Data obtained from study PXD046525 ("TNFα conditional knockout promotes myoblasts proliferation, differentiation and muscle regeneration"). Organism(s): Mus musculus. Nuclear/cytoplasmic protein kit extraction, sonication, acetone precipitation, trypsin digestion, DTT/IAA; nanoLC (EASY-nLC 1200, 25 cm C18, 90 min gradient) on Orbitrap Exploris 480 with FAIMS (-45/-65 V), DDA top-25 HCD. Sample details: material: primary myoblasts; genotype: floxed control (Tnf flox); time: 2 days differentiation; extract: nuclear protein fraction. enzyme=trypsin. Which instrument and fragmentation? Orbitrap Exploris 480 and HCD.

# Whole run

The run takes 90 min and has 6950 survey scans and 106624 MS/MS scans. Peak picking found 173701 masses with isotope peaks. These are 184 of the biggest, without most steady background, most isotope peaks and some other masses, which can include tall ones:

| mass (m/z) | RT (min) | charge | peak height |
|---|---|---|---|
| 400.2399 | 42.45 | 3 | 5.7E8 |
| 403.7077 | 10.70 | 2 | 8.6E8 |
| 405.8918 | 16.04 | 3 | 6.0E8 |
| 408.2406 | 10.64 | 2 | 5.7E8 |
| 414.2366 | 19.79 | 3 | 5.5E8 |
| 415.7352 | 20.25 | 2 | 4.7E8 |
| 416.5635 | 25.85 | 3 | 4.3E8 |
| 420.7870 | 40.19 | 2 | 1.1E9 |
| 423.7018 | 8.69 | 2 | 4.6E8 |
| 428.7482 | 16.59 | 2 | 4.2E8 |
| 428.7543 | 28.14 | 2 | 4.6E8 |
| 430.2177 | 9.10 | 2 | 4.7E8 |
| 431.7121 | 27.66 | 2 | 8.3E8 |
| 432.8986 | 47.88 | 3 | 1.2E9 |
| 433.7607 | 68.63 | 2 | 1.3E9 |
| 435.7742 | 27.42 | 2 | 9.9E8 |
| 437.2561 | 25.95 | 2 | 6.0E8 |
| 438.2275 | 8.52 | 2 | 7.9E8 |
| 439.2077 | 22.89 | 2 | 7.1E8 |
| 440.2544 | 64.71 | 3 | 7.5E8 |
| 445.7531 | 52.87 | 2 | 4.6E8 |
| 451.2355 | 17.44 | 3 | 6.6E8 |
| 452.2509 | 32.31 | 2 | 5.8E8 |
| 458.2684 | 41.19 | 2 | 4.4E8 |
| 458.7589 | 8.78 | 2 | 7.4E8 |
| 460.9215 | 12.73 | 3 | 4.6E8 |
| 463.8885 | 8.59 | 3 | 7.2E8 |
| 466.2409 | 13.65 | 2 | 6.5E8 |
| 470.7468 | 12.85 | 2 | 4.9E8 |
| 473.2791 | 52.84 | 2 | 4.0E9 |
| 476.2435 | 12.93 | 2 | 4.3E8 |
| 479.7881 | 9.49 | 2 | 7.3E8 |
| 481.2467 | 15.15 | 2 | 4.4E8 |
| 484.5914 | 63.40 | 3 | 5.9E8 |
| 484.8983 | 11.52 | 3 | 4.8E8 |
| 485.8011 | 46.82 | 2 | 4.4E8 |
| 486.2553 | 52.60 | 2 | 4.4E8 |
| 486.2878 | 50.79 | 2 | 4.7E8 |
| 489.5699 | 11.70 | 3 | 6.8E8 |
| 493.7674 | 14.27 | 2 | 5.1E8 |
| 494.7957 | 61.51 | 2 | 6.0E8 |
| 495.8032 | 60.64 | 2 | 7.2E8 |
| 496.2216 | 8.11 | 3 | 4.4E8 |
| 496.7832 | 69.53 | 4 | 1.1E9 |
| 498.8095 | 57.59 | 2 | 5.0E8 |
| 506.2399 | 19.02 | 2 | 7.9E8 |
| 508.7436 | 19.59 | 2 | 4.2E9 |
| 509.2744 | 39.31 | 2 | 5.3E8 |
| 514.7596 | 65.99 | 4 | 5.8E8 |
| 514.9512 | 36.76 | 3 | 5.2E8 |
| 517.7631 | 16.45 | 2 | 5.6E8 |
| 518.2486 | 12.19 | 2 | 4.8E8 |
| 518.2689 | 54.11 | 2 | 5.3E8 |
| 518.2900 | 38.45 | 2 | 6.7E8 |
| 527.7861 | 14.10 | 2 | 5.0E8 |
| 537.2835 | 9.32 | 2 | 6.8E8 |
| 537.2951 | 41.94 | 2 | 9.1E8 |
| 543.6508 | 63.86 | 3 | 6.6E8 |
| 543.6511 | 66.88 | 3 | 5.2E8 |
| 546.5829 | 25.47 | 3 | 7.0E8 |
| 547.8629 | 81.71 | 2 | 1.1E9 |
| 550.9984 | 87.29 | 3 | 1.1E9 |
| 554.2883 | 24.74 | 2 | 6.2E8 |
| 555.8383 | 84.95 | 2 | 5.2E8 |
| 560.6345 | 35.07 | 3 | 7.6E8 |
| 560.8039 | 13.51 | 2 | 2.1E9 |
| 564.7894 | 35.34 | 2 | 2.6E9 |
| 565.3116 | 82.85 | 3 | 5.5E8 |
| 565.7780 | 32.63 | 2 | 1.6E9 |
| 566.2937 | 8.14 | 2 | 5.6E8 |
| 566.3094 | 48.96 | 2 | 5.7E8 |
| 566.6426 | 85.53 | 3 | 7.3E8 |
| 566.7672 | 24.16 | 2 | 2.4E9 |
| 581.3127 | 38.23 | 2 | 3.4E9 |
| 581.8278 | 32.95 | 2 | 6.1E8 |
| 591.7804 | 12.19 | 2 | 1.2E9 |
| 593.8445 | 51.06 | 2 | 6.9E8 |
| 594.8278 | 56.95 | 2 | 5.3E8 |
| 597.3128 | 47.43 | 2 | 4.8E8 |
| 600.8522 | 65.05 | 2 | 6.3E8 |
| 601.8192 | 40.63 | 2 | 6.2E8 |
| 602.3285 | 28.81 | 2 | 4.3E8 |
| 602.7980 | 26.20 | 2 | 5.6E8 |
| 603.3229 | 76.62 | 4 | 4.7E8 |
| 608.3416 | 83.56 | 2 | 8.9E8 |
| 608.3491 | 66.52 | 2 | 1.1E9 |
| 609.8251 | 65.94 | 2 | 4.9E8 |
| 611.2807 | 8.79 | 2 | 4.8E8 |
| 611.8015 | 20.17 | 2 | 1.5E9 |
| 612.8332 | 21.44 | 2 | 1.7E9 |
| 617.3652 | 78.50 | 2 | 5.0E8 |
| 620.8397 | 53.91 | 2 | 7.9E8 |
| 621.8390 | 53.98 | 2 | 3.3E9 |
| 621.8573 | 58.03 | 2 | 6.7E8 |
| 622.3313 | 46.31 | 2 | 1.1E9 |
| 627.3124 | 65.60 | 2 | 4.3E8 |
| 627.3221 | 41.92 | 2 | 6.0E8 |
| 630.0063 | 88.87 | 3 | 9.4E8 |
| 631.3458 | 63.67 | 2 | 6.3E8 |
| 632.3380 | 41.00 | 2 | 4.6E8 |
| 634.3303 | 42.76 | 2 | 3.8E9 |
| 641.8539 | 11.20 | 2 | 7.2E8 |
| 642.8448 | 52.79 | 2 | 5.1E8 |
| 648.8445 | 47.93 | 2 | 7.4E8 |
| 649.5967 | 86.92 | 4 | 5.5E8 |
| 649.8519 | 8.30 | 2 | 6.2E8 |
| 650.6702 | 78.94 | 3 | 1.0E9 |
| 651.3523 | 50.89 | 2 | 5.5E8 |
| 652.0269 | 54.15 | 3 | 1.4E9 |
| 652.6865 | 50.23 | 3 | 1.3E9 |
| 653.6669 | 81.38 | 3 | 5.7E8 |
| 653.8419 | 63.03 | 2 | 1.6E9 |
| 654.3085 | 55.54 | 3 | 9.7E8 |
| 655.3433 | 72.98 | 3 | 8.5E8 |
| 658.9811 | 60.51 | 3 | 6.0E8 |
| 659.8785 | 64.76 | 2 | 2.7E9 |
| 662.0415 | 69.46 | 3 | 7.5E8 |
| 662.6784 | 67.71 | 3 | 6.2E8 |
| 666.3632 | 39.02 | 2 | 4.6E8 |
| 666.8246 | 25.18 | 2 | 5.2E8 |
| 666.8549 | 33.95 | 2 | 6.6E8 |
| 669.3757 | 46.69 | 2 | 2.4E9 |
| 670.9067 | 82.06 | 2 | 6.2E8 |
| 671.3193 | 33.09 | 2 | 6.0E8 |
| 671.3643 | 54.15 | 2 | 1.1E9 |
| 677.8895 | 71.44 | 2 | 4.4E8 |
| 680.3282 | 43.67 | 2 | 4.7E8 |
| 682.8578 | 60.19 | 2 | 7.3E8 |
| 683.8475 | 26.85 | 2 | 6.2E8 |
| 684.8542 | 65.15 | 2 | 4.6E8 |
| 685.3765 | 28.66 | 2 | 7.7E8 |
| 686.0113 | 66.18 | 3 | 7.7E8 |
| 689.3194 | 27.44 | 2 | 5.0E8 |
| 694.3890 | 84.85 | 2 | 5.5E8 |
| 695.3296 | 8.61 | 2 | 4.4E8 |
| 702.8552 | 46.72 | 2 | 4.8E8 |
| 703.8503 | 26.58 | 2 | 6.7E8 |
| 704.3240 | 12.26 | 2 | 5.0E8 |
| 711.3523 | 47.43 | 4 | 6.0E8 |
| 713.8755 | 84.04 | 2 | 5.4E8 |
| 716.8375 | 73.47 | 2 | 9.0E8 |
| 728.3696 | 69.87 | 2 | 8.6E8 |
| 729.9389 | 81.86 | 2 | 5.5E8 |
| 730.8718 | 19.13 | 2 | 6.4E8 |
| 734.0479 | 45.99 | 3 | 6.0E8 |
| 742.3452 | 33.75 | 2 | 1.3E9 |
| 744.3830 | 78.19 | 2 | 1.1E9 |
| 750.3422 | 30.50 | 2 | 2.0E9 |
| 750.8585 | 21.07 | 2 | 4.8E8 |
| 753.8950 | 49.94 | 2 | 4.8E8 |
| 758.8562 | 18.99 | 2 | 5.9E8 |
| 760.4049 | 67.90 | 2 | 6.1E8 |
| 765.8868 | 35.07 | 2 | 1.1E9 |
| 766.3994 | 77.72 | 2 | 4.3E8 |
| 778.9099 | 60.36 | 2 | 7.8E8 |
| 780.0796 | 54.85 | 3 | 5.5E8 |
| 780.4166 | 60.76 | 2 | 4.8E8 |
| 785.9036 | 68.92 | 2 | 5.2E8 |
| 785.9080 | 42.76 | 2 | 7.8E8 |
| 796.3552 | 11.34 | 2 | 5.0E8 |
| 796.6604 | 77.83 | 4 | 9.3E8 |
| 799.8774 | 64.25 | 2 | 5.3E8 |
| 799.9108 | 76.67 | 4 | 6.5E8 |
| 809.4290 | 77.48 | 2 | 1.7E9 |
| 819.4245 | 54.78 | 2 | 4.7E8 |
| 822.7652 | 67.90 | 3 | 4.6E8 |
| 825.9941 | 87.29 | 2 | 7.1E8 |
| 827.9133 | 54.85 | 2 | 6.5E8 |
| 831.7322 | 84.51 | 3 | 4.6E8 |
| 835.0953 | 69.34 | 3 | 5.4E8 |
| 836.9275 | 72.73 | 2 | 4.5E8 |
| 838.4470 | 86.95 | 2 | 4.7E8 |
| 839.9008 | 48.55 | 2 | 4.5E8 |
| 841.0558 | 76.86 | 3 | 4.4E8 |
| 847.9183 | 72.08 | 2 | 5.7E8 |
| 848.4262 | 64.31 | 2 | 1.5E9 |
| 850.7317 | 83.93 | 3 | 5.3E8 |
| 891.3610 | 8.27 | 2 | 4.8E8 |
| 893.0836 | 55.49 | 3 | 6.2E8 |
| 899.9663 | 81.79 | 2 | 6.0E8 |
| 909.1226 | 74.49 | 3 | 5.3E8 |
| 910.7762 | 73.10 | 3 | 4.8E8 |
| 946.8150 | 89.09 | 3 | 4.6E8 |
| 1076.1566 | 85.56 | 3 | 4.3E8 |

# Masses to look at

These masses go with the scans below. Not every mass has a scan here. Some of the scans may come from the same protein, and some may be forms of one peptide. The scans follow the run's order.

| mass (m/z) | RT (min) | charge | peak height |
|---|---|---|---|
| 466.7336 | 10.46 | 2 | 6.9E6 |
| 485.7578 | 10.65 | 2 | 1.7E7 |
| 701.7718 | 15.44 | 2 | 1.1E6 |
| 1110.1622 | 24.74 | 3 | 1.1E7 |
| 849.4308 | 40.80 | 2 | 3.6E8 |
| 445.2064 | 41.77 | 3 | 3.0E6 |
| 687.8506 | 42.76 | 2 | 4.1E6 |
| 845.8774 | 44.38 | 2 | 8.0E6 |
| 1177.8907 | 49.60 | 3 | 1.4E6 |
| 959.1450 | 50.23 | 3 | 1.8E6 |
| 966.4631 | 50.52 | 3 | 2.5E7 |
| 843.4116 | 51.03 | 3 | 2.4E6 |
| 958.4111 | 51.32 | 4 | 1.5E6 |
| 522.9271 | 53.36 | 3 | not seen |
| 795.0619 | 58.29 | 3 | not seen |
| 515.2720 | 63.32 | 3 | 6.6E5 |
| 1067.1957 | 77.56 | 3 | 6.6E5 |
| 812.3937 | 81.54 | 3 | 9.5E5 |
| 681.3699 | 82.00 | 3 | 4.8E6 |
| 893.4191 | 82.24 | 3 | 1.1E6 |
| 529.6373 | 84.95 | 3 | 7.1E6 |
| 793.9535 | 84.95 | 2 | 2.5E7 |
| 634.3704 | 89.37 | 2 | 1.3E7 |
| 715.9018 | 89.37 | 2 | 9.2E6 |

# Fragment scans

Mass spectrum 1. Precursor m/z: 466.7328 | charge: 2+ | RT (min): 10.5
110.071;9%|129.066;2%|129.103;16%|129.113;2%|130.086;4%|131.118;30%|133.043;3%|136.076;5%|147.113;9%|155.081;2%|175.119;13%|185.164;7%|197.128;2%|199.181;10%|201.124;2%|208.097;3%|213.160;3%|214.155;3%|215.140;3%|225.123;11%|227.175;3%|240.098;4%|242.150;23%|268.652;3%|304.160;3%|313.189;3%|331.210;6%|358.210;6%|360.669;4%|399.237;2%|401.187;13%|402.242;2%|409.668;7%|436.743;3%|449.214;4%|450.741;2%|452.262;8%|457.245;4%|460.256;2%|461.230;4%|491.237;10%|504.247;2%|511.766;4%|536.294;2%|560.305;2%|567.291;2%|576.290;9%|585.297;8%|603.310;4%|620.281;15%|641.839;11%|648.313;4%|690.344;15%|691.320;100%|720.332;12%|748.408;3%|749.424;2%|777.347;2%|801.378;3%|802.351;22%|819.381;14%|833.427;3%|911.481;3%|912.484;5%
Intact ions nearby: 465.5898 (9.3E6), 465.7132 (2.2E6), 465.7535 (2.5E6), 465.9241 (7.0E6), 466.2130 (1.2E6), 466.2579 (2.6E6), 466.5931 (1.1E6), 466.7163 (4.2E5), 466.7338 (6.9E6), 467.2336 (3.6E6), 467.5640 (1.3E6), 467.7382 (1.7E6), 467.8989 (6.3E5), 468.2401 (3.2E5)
Explained peaks:
immonium R 129.113
immonium C(cam) 133.043
y1 175.119
a2 214.155
b2-NH3 225.123
b2 242.150
b3 313.189
y3 331.210
y7-H2O^2 401.187
y4 491.237
y5 620.281
y6 691.320
y7-H2O 801.378
y7-NH3 802.351
y7 819.381
Leading candidate: LQAEC(cam)GVR - good, 90%

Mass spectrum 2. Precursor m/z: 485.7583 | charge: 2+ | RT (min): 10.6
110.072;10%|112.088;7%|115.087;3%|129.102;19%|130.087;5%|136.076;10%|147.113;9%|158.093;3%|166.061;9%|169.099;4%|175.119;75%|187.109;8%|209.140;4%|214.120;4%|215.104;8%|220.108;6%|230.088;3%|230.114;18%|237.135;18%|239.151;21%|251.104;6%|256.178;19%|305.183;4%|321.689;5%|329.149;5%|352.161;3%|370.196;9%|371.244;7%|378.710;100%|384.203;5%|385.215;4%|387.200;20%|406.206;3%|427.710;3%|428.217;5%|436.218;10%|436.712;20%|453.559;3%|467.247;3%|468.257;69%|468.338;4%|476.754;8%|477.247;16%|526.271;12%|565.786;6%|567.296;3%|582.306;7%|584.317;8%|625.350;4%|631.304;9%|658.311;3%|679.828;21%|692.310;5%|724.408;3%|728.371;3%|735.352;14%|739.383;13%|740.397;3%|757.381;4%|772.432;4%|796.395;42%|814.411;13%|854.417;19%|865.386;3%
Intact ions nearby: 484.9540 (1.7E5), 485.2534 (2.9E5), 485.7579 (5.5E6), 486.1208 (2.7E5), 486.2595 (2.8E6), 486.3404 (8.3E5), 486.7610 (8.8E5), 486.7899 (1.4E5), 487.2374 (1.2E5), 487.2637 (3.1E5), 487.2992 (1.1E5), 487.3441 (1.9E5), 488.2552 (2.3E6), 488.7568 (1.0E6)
Explained peaks:
immonium R-NH3 112.088
y1-NH3 158.093
y1 175.119
a2 187.109
NV internal 214.120
b2 215.104
VR internal 256.178
y5^2 321.689
b3 329.149
y6-NH3^2 370.196
y6^2 378.710
y3 387.200
y7-NH3^2 427.710
b4 428.217
y7^2 436.218
VRPD internal 468.257
parent-H2O^2 476.754
parent-NH3^2 477.247
y4-NH3 526.271
b5-NH3 567.296
b5 584.317
y5-NH3 625.350
y6-NH3 739.383
b7 796.395
y7-NH3 854.417
Leading candidate: VDNVRPDR - firm, 99%

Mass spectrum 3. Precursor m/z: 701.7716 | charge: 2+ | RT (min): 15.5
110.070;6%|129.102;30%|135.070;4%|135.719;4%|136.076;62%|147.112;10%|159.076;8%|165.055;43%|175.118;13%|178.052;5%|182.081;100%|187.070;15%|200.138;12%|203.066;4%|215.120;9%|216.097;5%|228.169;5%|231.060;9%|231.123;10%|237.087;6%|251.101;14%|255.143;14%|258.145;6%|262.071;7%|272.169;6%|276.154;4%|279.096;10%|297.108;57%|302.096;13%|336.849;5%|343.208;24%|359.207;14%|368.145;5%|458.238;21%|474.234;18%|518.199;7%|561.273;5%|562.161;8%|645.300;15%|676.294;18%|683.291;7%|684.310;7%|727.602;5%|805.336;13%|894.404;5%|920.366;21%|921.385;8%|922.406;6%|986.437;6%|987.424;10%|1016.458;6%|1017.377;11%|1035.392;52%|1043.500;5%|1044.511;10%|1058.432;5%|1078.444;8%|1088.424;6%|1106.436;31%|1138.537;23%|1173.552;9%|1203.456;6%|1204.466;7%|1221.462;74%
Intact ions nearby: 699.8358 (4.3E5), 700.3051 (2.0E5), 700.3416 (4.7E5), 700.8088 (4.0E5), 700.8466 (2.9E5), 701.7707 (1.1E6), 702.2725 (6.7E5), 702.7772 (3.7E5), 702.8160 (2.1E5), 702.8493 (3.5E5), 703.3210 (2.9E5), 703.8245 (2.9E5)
Explained peaks:
immonium Y 136.076
DA-CO internal 159.076
y1 182.081
DA internal 187.070
DS internal 203.066
b2 228.169
DD internal 231.060
y2-H2O 279.096
y2 297.108
DDA internal 302.096
b3 359.207
y3 368.145
b4 474.234
b9^2 518.199
b5 561.273
b6 676.294
b7 805.336
b8 920.366
b9-H2O 1017.377
b9 1035.392
b10-H2O 1088.424
b10 1106.436
b11-H2O 1203.456
b11-H2O+i 1204.466
b11 1221.462
Leading candidate: KVMDSDEDDADY - firm, 99%

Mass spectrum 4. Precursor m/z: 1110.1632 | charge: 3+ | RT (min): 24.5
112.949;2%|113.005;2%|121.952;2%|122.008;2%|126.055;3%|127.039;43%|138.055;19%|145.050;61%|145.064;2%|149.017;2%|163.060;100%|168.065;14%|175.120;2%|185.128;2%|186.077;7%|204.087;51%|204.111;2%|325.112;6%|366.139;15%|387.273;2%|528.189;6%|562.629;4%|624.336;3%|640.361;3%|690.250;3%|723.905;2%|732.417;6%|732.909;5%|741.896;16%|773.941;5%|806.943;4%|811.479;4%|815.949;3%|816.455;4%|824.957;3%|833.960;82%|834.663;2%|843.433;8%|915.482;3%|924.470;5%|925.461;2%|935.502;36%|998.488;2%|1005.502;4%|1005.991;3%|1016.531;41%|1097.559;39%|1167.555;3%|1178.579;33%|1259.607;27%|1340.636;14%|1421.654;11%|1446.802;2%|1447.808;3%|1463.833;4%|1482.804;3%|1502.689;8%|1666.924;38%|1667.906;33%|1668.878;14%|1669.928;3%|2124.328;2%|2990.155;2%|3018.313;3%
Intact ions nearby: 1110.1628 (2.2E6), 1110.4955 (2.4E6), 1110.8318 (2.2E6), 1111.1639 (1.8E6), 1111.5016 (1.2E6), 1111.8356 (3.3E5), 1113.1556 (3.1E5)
Explained peaks: nothing assigned
Leading candidate: none found

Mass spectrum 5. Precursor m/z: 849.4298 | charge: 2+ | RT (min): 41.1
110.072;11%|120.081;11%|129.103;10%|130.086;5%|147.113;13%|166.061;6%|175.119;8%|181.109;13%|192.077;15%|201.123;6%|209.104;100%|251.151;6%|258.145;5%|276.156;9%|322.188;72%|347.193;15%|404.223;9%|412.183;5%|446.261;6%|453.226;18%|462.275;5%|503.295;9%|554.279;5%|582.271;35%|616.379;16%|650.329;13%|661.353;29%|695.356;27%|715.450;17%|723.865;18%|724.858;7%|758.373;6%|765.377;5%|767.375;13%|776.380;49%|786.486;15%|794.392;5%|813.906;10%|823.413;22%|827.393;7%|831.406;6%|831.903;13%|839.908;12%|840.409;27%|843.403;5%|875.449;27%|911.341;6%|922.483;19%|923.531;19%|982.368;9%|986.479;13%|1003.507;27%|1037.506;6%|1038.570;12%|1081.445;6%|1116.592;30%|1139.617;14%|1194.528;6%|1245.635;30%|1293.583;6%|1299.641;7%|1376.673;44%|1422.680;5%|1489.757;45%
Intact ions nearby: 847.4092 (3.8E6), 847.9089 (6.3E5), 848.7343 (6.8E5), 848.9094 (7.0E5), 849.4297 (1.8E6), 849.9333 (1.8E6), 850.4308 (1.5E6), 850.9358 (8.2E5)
Explained peaks:
immonium H 110.072
y1-H2O 129.103
y1-NH3 130.086
y1 147.113
y2-H2O 258.145
y2 276.156
y3 347.193
a5 554.279
b5 582.271
b6 695.356
b7-NH3 765.377
b15-H2O^2 767.375
b15^2 776.380
parent-H2O^2 840.409
y10-NH3 986.479
y10 1003.507
y11 1116.592
b14 1422.680
Leading candidate: NSHRSLSGC(cam)PIAAAEK - speculative, 35%
Further peaks fit a co-eluting peptide: YSFC(cam)TDHAVLVQTR/2 at m/z 848.91, with y1 175.119, y3 404.223, y4 503.295, y5 616.379, y6 715.450, y7 786.486, b7 911.341, b8 982.368, y9 1038.570, b9 1081.445, y10 1139.617, b10 1194.528, y11 1299.641

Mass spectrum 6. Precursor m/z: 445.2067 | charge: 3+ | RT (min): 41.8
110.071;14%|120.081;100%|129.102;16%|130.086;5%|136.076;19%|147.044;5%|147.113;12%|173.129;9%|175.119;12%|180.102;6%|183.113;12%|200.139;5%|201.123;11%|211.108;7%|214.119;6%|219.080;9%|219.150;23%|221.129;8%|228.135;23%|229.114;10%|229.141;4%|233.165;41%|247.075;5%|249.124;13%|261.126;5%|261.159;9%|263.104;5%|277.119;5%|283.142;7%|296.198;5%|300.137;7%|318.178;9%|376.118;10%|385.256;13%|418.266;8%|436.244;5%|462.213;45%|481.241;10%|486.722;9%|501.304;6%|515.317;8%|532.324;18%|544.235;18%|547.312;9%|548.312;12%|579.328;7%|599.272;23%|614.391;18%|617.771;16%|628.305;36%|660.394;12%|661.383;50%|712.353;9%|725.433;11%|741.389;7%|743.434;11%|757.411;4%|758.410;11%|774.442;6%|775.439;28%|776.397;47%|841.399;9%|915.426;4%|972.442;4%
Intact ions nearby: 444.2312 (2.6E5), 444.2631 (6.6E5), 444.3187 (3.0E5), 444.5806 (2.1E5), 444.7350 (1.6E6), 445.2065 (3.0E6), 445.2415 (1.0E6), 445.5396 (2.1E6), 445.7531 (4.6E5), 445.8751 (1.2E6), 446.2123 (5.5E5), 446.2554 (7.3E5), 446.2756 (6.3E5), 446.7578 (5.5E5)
Explained peaks:
immonium H 110.071
immonium F 120.081
y1 175.119
a2 219.150
y5^2 300.137
DME internal 376.118
y4 462.213
y8^2 486.722
y9^2 544.235
y5 599.272
y10^2 617.771
y6 712.353
y7 841.399
y8 972.442
Leading candidate: VFDMELHPSCR - firm, 99%

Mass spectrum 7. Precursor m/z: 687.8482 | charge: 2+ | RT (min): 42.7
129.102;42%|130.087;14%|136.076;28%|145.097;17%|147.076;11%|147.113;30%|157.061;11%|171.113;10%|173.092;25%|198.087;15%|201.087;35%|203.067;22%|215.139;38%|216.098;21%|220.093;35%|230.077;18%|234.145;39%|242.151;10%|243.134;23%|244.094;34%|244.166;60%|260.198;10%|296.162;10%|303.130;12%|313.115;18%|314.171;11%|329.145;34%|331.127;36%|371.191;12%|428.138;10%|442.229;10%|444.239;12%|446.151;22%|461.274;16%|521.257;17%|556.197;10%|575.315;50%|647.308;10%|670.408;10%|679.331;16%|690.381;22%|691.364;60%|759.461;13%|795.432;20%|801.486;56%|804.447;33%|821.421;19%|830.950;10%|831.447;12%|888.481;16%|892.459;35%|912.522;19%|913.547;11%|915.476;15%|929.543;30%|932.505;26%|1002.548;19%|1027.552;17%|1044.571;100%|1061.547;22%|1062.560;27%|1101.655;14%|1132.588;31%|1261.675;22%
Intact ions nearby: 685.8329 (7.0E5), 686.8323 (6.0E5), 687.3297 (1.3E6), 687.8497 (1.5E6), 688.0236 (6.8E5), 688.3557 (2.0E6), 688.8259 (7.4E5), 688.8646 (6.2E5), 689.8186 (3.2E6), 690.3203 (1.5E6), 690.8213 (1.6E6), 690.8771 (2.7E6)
Explained peaks:
y1-H2O 129.102
y1-NH3 130.087
y1 147.113
b2 203.067
y2 234.145
a3 303.130
b3-H2O 313.115
b3 331.127
b4-H2O 428.138
b4 446.151
y4 461.274
b5-H2O 556.197
y5 575.315
parent-NH3^2 679.331
y7 801.486
y8-NH3 912.522
y8 929.543
y9-NH3 1027.552
y9 1044.571
Leading candidate: SN(deam)QDQILNNLSK - firm, 99%

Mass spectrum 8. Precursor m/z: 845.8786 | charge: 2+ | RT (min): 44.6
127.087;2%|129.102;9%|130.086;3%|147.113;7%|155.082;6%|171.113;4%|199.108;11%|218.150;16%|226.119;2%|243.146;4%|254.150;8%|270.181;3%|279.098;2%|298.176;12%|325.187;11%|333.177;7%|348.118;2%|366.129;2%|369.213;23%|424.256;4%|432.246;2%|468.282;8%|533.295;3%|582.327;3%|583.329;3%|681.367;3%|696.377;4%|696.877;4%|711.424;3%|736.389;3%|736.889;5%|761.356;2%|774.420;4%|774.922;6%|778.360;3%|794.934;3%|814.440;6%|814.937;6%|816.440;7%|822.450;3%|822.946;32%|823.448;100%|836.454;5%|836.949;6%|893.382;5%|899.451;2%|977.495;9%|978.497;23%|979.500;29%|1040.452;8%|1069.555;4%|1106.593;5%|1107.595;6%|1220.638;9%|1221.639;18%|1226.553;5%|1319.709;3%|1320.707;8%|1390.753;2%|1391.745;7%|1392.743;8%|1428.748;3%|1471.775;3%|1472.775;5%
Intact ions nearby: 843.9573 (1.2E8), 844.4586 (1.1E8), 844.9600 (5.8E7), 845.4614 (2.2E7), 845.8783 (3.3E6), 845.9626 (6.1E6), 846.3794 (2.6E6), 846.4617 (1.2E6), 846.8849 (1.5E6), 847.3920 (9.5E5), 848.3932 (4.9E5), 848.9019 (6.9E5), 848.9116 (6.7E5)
Explained peaks:
y1-H2O 129.102
y1-NH3 130.086
y1 147.113
b2 279.098
b3-H2O 348.118
b3 366.129
y8 778.360
y9 893.382
y10 1040.452
y12 1226.553
Leading candidate: YDSVSVFN(deam)GAVSDDSK - good, 90%

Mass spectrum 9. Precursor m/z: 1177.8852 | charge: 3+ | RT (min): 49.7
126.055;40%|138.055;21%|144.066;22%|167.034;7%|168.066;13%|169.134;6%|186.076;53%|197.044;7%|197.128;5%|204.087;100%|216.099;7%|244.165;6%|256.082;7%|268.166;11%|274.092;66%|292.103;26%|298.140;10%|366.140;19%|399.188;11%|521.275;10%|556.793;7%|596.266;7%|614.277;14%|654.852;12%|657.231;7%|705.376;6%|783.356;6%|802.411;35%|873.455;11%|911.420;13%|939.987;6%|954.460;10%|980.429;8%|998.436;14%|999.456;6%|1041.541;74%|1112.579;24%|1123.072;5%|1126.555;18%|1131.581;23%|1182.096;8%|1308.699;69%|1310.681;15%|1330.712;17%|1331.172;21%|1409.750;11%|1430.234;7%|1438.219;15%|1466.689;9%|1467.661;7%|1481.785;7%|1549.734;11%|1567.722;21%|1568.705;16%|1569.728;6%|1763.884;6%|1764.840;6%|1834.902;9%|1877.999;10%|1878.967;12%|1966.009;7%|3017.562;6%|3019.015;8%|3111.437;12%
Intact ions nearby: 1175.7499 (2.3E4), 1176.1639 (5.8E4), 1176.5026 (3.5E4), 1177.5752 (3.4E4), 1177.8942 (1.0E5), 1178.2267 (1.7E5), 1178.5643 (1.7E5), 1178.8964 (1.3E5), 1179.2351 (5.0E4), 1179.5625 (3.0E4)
Explained peaks:
HexNAc fragment oxonium 138.055
HexNAc fragment oxonium 144.066
HexNAc-2H2O oxonium 168.066
PV-CO internal 169.134
HexNAc-H2O oxonium 186.076
PV internal 197.128
HexNAc oxonium 204.087
b2 216.099
y2 244.165
PVA internal 268.166
NeuAc-H2O oxonium 274.092
NeuAc oxonium 292.103
PAE internal 298.140
HexHexNAc oxonium 366.140
PAET internal 399.188
y10^2 521.275
y11^2 556.793
b6-H2O 596.266
b6 614.277
y13^2 654.852
HexHexNAcNeuAc oxonium 657.231
y14^2 705.376
y7 802.411
y8 873.455
b9 911.420
b10-H2O 980.429
b10 998.436
y10 1041.541
y11 1112.579
y23-NH3^2 1123.072
y23^2 1131.581
y24^2 1182.096
y13 1308.699
y14 1409.750
Y0^2 1438.219
b15 1466.689
b16-H2O 1549.734
b16 1567.722
y18-NH3 1763.884
b19 1834.902
y19 1877.999
Leading candidate: SQPAETPEASPATQATPVAPAAPSITC(cam)PK plus O-linked sugar of composition HexNAc1Hex1NeuAc1 (+656.228 Da), site not determined - good, 90%

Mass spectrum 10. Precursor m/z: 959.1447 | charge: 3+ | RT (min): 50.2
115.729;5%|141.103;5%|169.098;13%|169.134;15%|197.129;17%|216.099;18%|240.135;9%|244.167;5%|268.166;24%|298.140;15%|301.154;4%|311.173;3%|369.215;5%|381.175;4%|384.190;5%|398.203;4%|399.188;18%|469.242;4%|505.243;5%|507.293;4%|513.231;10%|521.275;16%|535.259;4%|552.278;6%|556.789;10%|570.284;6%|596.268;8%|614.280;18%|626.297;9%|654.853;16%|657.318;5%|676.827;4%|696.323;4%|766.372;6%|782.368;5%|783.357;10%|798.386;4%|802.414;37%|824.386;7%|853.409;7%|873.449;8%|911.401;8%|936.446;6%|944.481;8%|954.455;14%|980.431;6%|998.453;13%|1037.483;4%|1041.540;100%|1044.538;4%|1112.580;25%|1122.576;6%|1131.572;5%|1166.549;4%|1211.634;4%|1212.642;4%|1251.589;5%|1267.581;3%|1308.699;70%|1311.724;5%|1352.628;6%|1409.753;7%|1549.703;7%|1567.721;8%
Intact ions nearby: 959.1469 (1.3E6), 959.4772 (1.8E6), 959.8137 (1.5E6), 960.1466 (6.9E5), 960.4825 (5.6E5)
Explained peaks:
PA-CO internal 141.103
PA internal 169.098
PV-CO internal 169.134
PV internal 197.129
b2 216.099
APA internal 240.135
y2 244.167
PVA internal 268.166
PAE internal 298.140
y5-NH3^2 301.154
APAA internal 311.173
ATPV internal 369.215
b4 384.190
PATQ internal 398.203
PAET internal 399.188
PATQA internal 469.242
y4 505.243
PVAPAA internal 507.293
b5 513.231
y10^2 521.275
y11^2 556.789
b6-H2O 596.268
b6 614.280
y13^2 654.853
y7 802.414
y8 873.449
b9 911.401
y9 944.481
b10-H2O 980.431
b10 998.453
y10 1041.540
y11 1112.580
y23-H2O^2 1122.576
y23^2 1131.572
b12 1166.549
y12 1211.634
y12+i 1212.642
b13 1267.581
y13 1308.699
y14 1409.753
b16-H2O 1549.703
b16 1567.721
Leading candidate: SQPAETPEASPATQATPVAPAAPSITC(cam)PK - firm, 99%

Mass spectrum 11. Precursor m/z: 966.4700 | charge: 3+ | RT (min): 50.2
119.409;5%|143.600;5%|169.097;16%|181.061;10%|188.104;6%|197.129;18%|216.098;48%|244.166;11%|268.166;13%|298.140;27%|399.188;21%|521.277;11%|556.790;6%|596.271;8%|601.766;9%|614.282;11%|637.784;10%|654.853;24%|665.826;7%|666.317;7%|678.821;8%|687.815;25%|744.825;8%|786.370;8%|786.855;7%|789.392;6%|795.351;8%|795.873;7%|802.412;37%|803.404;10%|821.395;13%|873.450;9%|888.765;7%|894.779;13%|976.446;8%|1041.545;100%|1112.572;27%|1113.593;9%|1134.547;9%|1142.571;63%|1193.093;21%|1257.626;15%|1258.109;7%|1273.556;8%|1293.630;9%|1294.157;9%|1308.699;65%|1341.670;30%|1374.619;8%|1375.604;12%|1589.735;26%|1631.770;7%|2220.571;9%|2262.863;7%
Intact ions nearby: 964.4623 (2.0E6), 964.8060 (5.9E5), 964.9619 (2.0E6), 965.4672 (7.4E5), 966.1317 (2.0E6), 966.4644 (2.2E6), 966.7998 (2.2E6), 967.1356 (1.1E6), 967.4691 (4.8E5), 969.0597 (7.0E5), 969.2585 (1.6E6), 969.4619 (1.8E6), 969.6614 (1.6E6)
Explained peaks:
PA internal 169.097
a2 188.104
PV internal 197.129
b2 216.098
y2 244.166
PVA internal 268.166
PAE internal 298.140
PAET internal 399.188
y10^2 521.277
y11^2 556.790
b6-H2O 596.271
b6 614.282
y13^2 654.853
y7 802.412
y8 873.450
y27^3 894.779
y10 1041.545
y11 1112.572
y23^2 1142.571
y24^2 1193.093
y25^2 1257.626
y13 1308.699
y27^2 1341.670
b16 1589.735
Leading candidate: SQPAETPEASPATQATPVAPAAPSITC(cam)PK plus a sodium ion in place of a proton (+21.982 Da), site not determined - tentative, 40%

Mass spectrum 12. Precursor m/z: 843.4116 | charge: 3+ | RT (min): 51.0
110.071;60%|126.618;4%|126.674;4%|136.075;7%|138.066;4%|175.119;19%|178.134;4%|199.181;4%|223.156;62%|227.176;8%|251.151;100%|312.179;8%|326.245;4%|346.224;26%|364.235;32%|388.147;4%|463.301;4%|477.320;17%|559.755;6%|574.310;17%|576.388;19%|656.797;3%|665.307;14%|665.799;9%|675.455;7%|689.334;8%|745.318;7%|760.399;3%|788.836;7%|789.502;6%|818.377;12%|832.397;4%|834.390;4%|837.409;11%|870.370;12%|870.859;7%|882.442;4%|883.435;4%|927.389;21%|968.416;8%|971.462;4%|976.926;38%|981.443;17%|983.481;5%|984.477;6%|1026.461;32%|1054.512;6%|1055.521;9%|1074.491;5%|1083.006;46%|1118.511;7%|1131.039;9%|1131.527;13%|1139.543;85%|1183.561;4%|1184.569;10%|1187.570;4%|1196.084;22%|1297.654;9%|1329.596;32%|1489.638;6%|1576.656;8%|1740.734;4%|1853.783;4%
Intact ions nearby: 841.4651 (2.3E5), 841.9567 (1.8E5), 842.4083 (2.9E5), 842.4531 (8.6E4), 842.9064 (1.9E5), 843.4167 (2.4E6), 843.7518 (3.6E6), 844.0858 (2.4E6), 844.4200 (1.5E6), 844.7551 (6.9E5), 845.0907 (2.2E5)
Explained peaks:
immonium H 110.071
immonium Y 136.075
y1 175.119
LI-CO internal 199.181
a2 223.156
LI internal 227.176
b2 251.151
y2 312.179
ILV internal 326.245
b3-H2O 346.224
b3 364.235
b4 477.320
y8^2 559.755
y4 574.310
b5 576.388
y10-NH3^2 656.797
y10^2 665.307
b6 675.455
y5 689.334
y11^2 745.318
y12^2 788.836
b7 789.502
y6 818.377
parent-H2O^3 837.409
y13^2 870.370
y14^2 927.389
y15-NH3^2 968.416
y15^2 976.926
y7 981.443
y16^2 1026.461
y17-NH3^2 1074.491
y17^2 1083.006
y8 1118.511
y18-NH3^2 1131.039
y18^2 1139.543
y19-NH3^2 1187.570
y19^2 1196.084
y10 1329.596
y11 1489.638
y12 1576.656
y14 1853.783
Leading candidate: HLILVVNYSC(cam)PNHYEDYVHR - firm, 99%
Further peaks fit a co-eluting peptide: NSGELEATSSFLESGR/2 at m/z 842.39, with b4 388.147, y9 983.481, y10 1054.512, y11 1183.561

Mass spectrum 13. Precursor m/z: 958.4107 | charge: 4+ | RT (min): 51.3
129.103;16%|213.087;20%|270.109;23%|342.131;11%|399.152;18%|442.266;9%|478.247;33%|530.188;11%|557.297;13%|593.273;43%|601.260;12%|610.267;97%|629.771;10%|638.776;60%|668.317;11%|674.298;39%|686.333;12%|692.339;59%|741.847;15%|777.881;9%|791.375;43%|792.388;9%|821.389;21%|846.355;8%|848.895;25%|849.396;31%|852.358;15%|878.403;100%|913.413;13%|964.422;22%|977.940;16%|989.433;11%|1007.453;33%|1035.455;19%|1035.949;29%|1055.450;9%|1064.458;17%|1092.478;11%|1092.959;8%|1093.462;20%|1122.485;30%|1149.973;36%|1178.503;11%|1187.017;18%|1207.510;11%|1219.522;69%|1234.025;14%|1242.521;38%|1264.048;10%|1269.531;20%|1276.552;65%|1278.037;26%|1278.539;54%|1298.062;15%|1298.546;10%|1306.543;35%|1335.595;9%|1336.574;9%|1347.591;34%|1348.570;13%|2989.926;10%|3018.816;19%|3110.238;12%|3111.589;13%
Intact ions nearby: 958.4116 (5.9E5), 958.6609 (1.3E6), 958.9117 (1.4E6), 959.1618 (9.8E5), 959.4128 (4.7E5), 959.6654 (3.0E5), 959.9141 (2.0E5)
Explained peaks:
PD internal 213.087
GPD internal 270.109
PDE internal 342.131
GPDE internal 399.152
b4 442.266
y4 478.247
b5 557.297
y5 593.273
y11-H2O^2 601.260
y11^2 610.267
y12-H2O^2 629.771
y12^2 638.776
b11^2 668.317
y13^2 674.298
b6 686.333
y6 692.339
b12^2 741.847
b13^2 791.375
y7 821.389
b14^2 848.895
b7 849.396
b23^3 852.358
y8 878.403
b15^2 913.413
b8 964.422
b16^2 977.940
y9-H2O 989.433
y9 1007.453
b17^2 1035.455
b17^2+i 1035.949
b18-NH3^2 1055.450
b19^2 1092.478
b9 1093.462
y10 1122.485
b20^2 1149.973
b21^2 1178.503
b10 1207.510
y11 1219.522
b22-NH3^2 1234.025
b22^2 1242.521
b23-NH3^2 1269.531
y12 1276.552
b23^2 1278.037
b23^2+i 1278.539
b24^2 1306.543
b11 1335.595
y13 1347.591
Leading candidate: KVDVDEYDENKFVDEEDGGDGQAGPDEGEVDSCLR - firm, 99%

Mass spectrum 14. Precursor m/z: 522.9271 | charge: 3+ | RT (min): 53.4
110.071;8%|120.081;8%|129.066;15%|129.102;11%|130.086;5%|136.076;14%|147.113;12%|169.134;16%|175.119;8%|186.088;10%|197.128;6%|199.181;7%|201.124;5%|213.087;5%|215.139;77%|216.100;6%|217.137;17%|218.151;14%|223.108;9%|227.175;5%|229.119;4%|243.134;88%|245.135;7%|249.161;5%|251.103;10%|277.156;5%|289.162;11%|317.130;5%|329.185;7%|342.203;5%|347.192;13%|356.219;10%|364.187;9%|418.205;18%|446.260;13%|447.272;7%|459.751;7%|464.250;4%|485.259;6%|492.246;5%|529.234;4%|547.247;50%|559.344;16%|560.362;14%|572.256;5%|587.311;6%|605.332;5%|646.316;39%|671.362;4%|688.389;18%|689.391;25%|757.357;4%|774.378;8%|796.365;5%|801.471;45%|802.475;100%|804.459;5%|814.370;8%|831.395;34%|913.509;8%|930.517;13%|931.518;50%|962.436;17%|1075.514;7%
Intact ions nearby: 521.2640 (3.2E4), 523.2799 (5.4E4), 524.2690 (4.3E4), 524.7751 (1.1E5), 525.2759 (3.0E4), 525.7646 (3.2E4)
Explained peaks:
b2 129.066
immonium Y 136.076
y1 175.119
b3 216.100
y2 289.162
MGQ internal 317.130
SYL internal 364.187
y3 418.205
a5 464.250
b5 492.246
y4-H2O 529.234
y4 547.247
b6 605.332
y5 646.316
y6 774.378
y7-NH3 814.370
y7 831.395
y8 962.436
y9 1075.514
Leading candidate: GASYLLMGQVEENR - firm, 99%
Further peaks fit a co-eluting peptide: IELELVEAK/2 at m/z 522.30, with y1 147.113, y2 218.151, b2 243.134, y3 347.192, b3 356.219, y4 446.260, b4 485.259, y5 559.344, y6 688.389, y7 801.471, y8 930.517

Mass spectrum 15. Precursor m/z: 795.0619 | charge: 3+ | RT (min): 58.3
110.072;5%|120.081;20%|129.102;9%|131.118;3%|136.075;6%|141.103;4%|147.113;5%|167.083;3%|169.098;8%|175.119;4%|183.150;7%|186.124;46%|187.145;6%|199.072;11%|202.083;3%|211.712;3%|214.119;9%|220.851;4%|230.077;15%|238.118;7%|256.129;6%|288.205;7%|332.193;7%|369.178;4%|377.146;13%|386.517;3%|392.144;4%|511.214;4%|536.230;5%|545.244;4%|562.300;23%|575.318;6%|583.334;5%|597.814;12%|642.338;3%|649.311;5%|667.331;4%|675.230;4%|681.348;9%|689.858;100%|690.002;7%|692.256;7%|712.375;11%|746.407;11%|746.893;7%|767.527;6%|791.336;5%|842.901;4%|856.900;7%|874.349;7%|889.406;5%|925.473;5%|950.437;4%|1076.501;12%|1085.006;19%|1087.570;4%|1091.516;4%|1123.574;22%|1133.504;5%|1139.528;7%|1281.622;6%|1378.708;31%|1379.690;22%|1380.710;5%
Explained peaks:
immonium H 110.072
immonium F 120.081
AP-CO internal 141.103
AP internal 169.098
y1 175.119
NV-CO internal 186.124
a2 202.083
NV internal 214.119
b2 230.077
PSA-H2O internal 238.118
PSA internal 256.129
y2 288.205
b3 377.146
DFE internal 392.144
y10^2 562.300
y5 575.318
y11^2 597.814
b6-NH3 675.230
y13-NH3^2 681.348
y13^2 689.858
b6 692.256
y6 712.375
y14^2 746.407
b8-H2O 874.349
y8 925.473
y10 1123.574
y13 1378.708
Leading candidate: NDFEDAVTIPSAPTNVHASEIR - good, 90%

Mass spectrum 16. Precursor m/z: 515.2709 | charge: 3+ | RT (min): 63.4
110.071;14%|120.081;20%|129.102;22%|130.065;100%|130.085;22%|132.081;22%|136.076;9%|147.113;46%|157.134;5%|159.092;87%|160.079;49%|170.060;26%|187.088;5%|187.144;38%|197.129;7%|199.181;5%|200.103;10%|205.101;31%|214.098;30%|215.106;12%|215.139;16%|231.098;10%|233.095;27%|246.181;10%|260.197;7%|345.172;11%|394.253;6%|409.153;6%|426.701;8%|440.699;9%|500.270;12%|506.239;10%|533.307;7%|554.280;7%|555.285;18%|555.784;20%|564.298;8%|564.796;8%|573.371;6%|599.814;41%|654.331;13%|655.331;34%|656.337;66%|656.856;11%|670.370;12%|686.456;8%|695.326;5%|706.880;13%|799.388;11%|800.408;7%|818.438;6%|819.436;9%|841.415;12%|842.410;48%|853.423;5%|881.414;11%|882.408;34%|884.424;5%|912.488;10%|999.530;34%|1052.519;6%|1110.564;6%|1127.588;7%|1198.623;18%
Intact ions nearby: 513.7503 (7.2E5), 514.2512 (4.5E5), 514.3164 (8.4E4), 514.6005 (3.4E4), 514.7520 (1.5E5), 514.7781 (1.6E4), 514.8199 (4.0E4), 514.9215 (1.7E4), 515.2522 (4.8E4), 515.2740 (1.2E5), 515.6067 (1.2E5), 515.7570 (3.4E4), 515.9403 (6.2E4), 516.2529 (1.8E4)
Explained peaks:
immonium H 110.071
y1-H2O 129.102
y1-NH3 130.085
y1 147.113
immonium W 159.092
a2 205.101
b2 233.095
y2 260.197
y8^2 500.270
y4 533.307
y9-H2O^2 555.285
y9-NH3^2 555.784
y9^2 564.298
y9^2+i 564.796
y10^2 599.814
y5 670.370
y12^2 706.880
y7 912.488
y8 999.530
y9-NH3 1110.564
y9 1127.588
y10 1198.623
Leading candidate: MTIAQSLEHSWIK - firm, 99%

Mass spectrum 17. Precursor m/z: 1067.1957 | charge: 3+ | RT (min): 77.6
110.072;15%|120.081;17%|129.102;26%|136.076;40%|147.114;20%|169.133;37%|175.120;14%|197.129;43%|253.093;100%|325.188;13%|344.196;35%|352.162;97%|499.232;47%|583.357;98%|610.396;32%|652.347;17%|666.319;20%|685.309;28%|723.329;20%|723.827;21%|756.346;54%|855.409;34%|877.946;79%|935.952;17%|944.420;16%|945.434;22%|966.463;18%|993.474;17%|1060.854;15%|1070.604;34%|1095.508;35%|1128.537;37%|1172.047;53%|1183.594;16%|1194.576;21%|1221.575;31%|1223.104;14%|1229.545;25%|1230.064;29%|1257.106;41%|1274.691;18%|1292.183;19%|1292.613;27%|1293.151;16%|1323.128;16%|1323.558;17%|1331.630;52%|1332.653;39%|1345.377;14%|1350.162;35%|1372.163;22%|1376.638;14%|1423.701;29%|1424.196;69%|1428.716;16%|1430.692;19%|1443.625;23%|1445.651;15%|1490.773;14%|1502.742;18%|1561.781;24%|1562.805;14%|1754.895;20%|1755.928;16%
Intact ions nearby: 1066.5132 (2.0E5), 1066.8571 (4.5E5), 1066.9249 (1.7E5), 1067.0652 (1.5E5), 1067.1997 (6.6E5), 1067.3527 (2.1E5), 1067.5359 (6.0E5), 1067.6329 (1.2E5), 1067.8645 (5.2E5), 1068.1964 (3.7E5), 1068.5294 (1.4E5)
Explained peaks:
immonium F 120.081
y1-H2O 129.102
immonium Y 136.076
y1 147.114
a2 169.133
b2 197.129
PNL internal 325.188
b3 344.196
y5 583.357
b9 945.434
y9 1070.604
y11 1274.691
y26^2 1372.163
b14 1376.638
y13 1490.773
y14 1561.781
Leading candidate: PVFLC(cam)GGDVTGESGYVASEGFPNLYPPNKK - good, 90%

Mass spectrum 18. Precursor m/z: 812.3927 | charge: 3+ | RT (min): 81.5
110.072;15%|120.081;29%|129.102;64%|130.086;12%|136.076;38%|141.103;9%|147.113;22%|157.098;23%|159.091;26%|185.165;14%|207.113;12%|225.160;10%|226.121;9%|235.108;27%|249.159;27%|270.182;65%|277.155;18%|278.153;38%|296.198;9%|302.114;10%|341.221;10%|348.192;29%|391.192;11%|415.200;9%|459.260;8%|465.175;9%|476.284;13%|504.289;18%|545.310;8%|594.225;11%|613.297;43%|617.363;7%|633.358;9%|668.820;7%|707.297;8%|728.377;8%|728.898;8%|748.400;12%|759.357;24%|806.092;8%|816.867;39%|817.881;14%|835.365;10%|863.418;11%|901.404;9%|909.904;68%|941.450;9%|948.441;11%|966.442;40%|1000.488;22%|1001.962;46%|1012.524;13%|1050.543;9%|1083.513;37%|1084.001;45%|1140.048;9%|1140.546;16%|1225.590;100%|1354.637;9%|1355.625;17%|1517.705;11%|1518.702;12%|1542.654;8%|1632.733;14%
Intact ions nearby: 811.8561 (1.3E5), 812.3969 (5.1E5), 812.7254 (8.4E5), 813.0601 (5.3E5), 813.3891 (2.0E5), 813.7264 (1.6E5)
Explained peaks:
immonium H 110.072
a2 129.102
y1-NH3 130.086
immonium Y 136.076
y1 147.113
b2 157.098
immonium W 159.091
YA-CO internal 207.113
PQ internal 226.121
YA internal 235.108
IY-CO internal 249.159
b3 270.182
IY internal 277.155
y2 278.153
WD internal 302.114
IYA internal 348.192
LWD internal 415.200
WDY internal 465.175
a5 476.284
b5 504.289
WDYE internal 594.225
y10^2 613.297
b6 617.363
y5 633.358
y11-H2O^2 668.820
y6 748.400
y12^2 759.357
y13^2 816.867
y7 863.418
y14-NH3^2 901.404
y14^2 909.904
b16^2 966.442
y8 1000.488
y16^2 1001.962
y17^2 1083.513
y18^2 1140.048
y18^2+i 1140.546
y10 1225.590
y11 1354.637
y12 1517.705
y12+i 1518.702
y13 1632.733
Leading candidate: GVIYALWDYEPQHDDELLMK - firm, 99%

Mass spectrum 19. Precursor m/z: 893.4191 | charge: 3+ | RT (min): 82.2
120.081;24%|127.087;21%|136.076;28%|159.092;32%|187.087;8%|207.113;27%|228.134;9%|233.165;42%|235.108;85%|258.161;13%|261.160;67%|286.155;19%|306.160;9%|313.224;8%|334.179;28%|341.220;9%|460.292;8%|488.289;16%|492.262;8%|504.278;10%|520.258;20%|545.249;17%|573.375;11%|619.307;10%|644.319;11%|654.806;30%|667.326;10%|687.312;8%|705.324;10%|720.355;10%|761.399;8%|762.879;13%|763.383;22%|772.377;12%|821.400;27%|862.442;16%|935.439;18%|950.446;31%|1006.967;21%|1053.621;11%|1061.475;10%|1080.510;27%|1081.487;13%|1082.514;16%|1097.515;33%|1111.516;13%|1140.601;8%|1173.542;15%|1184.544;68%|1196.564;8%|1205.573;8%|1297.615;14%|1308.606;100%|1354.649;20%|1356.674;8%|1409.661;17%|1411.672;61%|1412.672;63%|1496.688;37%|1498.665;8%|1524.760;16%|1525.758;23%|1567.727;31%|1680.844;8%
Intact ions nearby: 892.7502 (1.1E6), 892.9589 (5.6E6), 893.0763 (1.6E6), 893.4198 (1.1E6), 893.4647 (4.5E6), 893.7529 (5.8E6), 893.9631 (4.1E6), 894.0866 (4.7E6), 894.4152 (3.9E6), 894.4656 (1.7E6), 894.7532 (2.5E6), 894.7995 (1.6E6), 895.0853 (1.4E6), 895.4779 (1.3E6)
Explained peaks: nothing assigned
Leading candidate: unassigned
Seems to contain ions of: LFIGGLSFETTDESLR/2 at m/z 892.96, with b2 261.160, b5 488.289, y4 504.278, y5 619.307, y6 720.355, y7 821.400, y8 950.446, y9 1097.515, y10 1184.544, y12 1354.649, y13 1411.672, y14 1524.760

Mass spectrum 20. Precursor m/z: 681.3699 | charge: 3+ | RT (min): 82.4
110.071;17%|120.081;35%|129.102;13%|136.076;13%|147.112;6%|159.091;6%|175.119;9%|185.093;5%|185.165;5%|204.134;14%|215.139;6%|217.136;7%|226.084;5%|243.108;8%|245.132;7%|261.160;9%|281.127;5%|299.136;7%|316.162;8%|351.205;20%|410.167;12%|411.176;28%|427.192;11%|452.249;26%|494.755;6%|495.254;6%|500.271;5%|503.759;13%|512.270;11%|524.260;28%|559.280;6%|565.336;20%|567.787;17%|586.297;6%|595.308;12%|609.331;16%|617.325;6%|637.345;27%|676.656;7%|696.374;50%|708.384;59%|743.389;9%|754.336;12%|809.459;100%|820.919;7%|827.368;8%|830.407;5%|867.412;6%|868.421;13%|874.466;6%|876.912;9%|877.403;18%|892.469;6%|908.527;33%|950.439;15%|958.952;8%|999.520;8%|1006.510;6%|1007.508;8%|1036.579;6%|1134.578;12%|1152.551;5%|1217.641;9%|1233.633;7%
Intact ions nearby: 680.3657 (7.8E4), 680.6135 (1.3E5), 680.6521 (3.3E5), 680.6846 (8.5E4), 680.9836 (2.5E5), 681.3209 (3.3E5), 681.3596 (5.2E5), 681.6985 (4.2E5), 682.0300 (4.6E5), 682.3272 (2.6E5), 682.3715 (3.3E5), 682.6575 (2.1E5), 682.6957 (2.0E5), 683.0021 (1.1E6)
Explained peaks:
immonium H 110.071
immonium F 120.081
y1-H2O 129.102
y1 147.112
immonium W 159.091
PS internal 185.093
y2 204.134
LT internal 215.139
IM-CO internal 217.136
NQ internal 243.108
IM internal 245.132
PSN internal 299.136
y3 351.205
b3 411.176
PSNQ internal 427.192
y4 452.249
b9-H2O^2 494.755
b9-H2O^2+i 495.254
b9^2 503.759
b4 524.260
b10-NH3^2 559.280
y5 565.336
b10^2 567.787
b11^2 617.325
b5 637.345
y6 696.374
b6 708.384
y7 809.459
b8-H2O 874.466
b8 892.469
y8 908.527
b9 1006.510
b9+i 1007.508
y9 1036.579
b10 1134.578
b11 1233.633
Leading candidate: SWHIIAPSNQVIMLTFGK - firm, 99%

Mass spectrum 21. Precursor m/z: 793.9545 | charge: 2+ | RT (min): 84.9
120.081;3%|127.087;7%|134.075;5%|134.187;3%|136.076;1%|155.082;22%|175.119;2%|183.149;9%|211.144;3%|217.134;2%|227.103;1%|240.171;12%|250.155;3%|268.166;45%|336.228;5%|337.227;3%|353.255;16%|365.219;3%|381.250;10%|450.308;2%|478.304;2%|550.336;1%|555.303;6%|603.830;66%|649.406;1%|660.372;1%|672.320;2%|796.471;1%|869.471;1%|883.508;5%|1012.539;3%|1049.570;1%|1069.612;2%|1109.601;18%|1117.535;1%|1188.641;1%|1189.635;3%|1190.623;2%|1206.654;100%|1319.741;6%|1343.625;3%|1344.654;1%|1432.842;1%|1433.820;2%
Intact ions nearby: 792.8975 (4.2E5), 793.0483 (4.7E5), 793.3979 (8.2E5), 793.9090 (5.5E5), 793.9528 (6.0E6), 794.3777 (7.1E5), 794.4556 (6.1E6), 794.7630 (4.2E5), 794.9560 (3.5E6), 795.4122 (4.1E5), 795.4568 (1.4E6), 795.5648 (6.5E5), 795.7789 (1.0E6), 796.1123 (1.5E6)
Explained peaks:
immonium F 120.081
a2 127.087
immonium Y 136.076
b2 155.082
y1 175.119
PI-CO internal 183.149
PI internal 211.144
PE internal 227.103
a3 240.171
b3-H2O 250.155
b3 268.166
a4 353.255
b4 381.250
a5 450.308
b5 478.304
y4 550.336
y9^2 555.303
y10^2 603.830
y5 649.406
y11^2 660.372
y6 796.471
y7 883.508
y8 1012.539
y9 1109.601
y10-H2O 1188.641
y10-NH3 1189.635
y10 1206.654
y11 1319.741
Leading candidate: GPILPPESFVVLYR - firm, 99%

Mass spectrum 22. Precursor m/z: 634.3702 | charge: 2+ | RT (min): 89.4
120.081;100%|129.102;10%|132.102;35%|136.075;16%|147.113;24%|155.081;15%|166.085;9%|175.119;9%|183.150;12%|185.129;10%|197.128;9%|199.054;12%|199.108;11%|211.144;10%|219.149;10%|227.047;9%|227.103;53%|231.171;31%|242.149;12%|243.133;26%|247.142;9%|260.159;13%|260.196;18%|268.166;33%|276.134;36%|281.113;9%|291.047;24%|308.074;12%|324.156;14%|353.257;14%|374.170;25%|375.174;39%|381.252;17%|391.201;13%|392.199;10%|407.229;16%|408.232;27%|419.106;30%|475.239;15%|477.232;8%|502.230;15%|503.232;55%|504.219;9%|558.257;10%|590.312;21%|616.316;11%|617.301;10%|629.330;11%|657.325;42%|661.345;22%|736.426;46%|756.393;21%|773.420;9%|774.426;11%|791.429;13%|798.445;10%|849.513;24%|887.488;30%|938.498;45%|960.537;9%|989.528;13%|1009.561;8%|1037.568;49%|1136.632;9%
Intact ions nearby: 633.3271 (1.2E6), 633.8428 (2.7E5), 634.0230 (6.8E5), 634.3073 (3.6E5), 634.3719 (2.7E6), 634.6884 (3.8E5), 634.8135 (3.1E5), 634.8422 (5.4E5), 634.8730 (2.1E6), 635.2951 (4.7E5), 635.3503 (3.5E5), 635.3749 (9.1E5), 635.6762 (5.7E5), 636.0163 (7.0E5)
Relative to scan 21, this peptide measures about 319.17 Da lighter. Recurring here: scan 21's b2, b3 and b4. Moved by the same mass: scan 21's y4 to 231.171 (y2 here), y10 to 887.488 (y8 here).
Explained peaks:
immonium F 120.081
y1 132.102
b2 155.081
y2 231.171
b3 268.166
PPE internal 324.156
a4 353.257
b4 381.252
PPESF internal 558.257
PPESFV internal 657.325
b8-H2O 773.420
b8 791.429
y8 887.488
b9 938.498
b10 1037.568
b11 1136.632
Leading candidate: GPILPPESFVVL - firm, 99%

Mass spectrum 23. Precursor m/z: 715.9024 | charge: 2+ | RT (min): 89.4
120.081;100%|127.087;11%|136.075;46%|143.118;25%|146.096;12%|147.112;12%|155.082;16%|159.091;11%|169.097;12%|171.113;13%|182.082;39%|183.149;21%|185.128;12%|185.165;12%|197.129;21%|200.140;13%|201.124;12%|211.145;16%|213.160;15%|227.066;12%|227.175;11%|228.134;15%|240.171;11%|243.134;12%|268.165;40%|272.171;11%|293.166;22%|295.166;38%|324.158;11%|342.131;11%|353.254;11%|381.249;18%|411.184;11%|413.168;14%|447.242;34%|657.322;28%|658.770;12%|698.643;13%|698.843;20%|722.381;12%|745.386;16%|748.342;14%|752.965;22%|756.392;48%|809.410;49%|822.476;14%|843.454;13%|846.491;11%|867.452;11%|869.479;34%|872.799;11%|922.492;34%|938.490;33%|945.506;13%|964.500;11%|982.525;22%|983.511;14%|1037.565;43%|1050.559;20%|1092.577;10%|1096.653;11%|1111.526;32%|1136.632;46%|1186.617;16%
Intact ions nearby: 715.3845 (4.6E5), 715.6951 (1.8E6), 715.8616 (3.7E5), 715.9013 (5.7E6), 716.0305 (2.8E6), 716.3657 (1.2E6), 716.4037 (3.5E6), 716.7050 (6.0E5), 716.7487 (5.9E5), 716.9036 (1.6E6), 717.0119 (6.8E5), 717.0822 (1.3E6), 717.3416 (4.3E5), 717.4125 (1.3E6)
Against scan 21, this peptide measures about 156.10 Da lighter. Shared peaks include scan 21's b2, b3 and b4. Moved by the same mass: scan 21's y10 to 1050.559 (y9 here).
Explained peaks:
immonium F 120.081
a2 127.087
immonium Y 136.075
b2 155.082
y1 182.082
a3 240.171
b3 268.165
y2 295.166
PPE internal 324.158
a4 353.254
b4 381.249
PPES internal 411.184
PPESFV internal 657.322
b9 938.490
b10 1037.565
y9 1050.559
b11 1136.632
Leading candidate: GPILPPESFVVLY - firm, 99%

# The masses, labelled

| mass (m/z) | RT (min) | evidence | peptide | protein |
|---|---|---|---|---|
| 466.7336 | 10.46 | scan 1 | LQAEC(cam)GVR | Dapk3 |
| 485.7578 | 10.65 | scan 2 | VDNVRPDR | Ddx46 |
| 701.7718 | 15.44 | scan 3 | KVMDSDEDDADY | Pdcd5 |
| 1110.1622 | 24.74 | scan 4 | unknown | - |
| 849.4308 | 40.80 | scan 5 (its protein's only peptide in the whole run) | NSHRSLSGC(cam)PIAAAEK (only a guess) | Myt1l, if the peptide is right (rests on one peptide) |
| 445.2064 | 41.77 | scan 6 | VFDMELHPSCR | Pcolce |
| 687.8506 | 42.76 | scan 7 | SN(deam)QDQILNNLSK | Pcolce |
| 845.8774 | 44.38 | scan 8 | YDSVSVFN(deam)GAVSDDSK | Pcolce |
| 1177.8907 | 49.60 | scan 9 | SQPAETPEASPATQATPVAPAAPSITC(cam)PK + O-linked sugar of composition HexNAc1Hex1NeuAc1 (+656.228 Da) (site open) | Pcolce |
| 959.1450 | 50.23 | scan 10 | SQPAETPEASPATQATPVAPAAPSITC(cam)PK | Pcolce |
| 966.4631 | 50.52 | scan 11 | SQPAETPEASPATQATPVAPAAPSITC(cam)PK and a sodium ion in place of a proton (+21.982 Da), position not fixed by the fragments (only a guess) | Pcolce, if the peptide is right |
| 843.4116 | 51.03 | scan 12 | HLILVVNYSC(cam)PNHYEDYVHR | Ddx46 |
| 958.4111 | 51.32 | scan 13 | KVDVDEYDENKFVDEEDGGDGQAGPDEGEVDSCLR | Arpc5 |
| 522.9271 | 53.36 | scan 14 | GASYLLMGQVEENR | Pcolce |
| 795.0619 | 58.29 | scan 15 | NDFEDAVTIPSAPTNVHASEIR | Myom3 |
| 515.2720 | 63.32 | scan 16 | MTIAQSLEHSWIK | Dapk3 |
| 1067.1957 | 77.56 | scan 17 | PVFLC(cam)GGDVTGESGYVASEGFPNLYPPNKK | Pcolce |
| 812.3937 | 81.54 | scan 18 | GVIYALWDYEPQHDDELLMK | Tp53bp2 |
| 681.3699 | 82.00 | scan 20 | SWHIIAPSNQVIMLTFGK | Pcolce |
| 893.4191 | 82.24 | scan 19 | unknown | - |
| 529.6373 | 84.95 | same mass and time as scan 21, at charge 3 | GPILPPESFVVLYR | Pcolce |
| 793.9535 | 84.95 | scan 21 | GPILPPESFVVLYR | Pcolce |
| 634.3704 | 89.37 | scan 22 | GPILPPESFVVL | Pcolce |
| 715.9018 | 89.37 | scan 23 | GPILPPESFVVLY | Pcolce |

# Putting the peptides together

- Scans 1 and 16: 2 peptides of Death-associated protein kinase 3 (Dapk3, O54784). These scans cover residues 264-276 and 441-448 of its 448 residues.
- Scans 2 and 12: 2 peptides of Probable ATP-dependent RNA helicase DDX46 (Ddx46, Q569Z5). These scans cover residues 547-554 and 687-706 of its 1032 residues.
- Scans 6, 7, 8, 9, 10, 14, 17, 20, 21, 22 and 23: 10 peptides of Procollagen C-endopeptidase enhancer 1 (Pcolce, Q61398). These scans cover residues 32-61, 80-90, 186-203, 214-229, 315-343 and 418-457 of its 468 residues. Scan 11 may belong here too.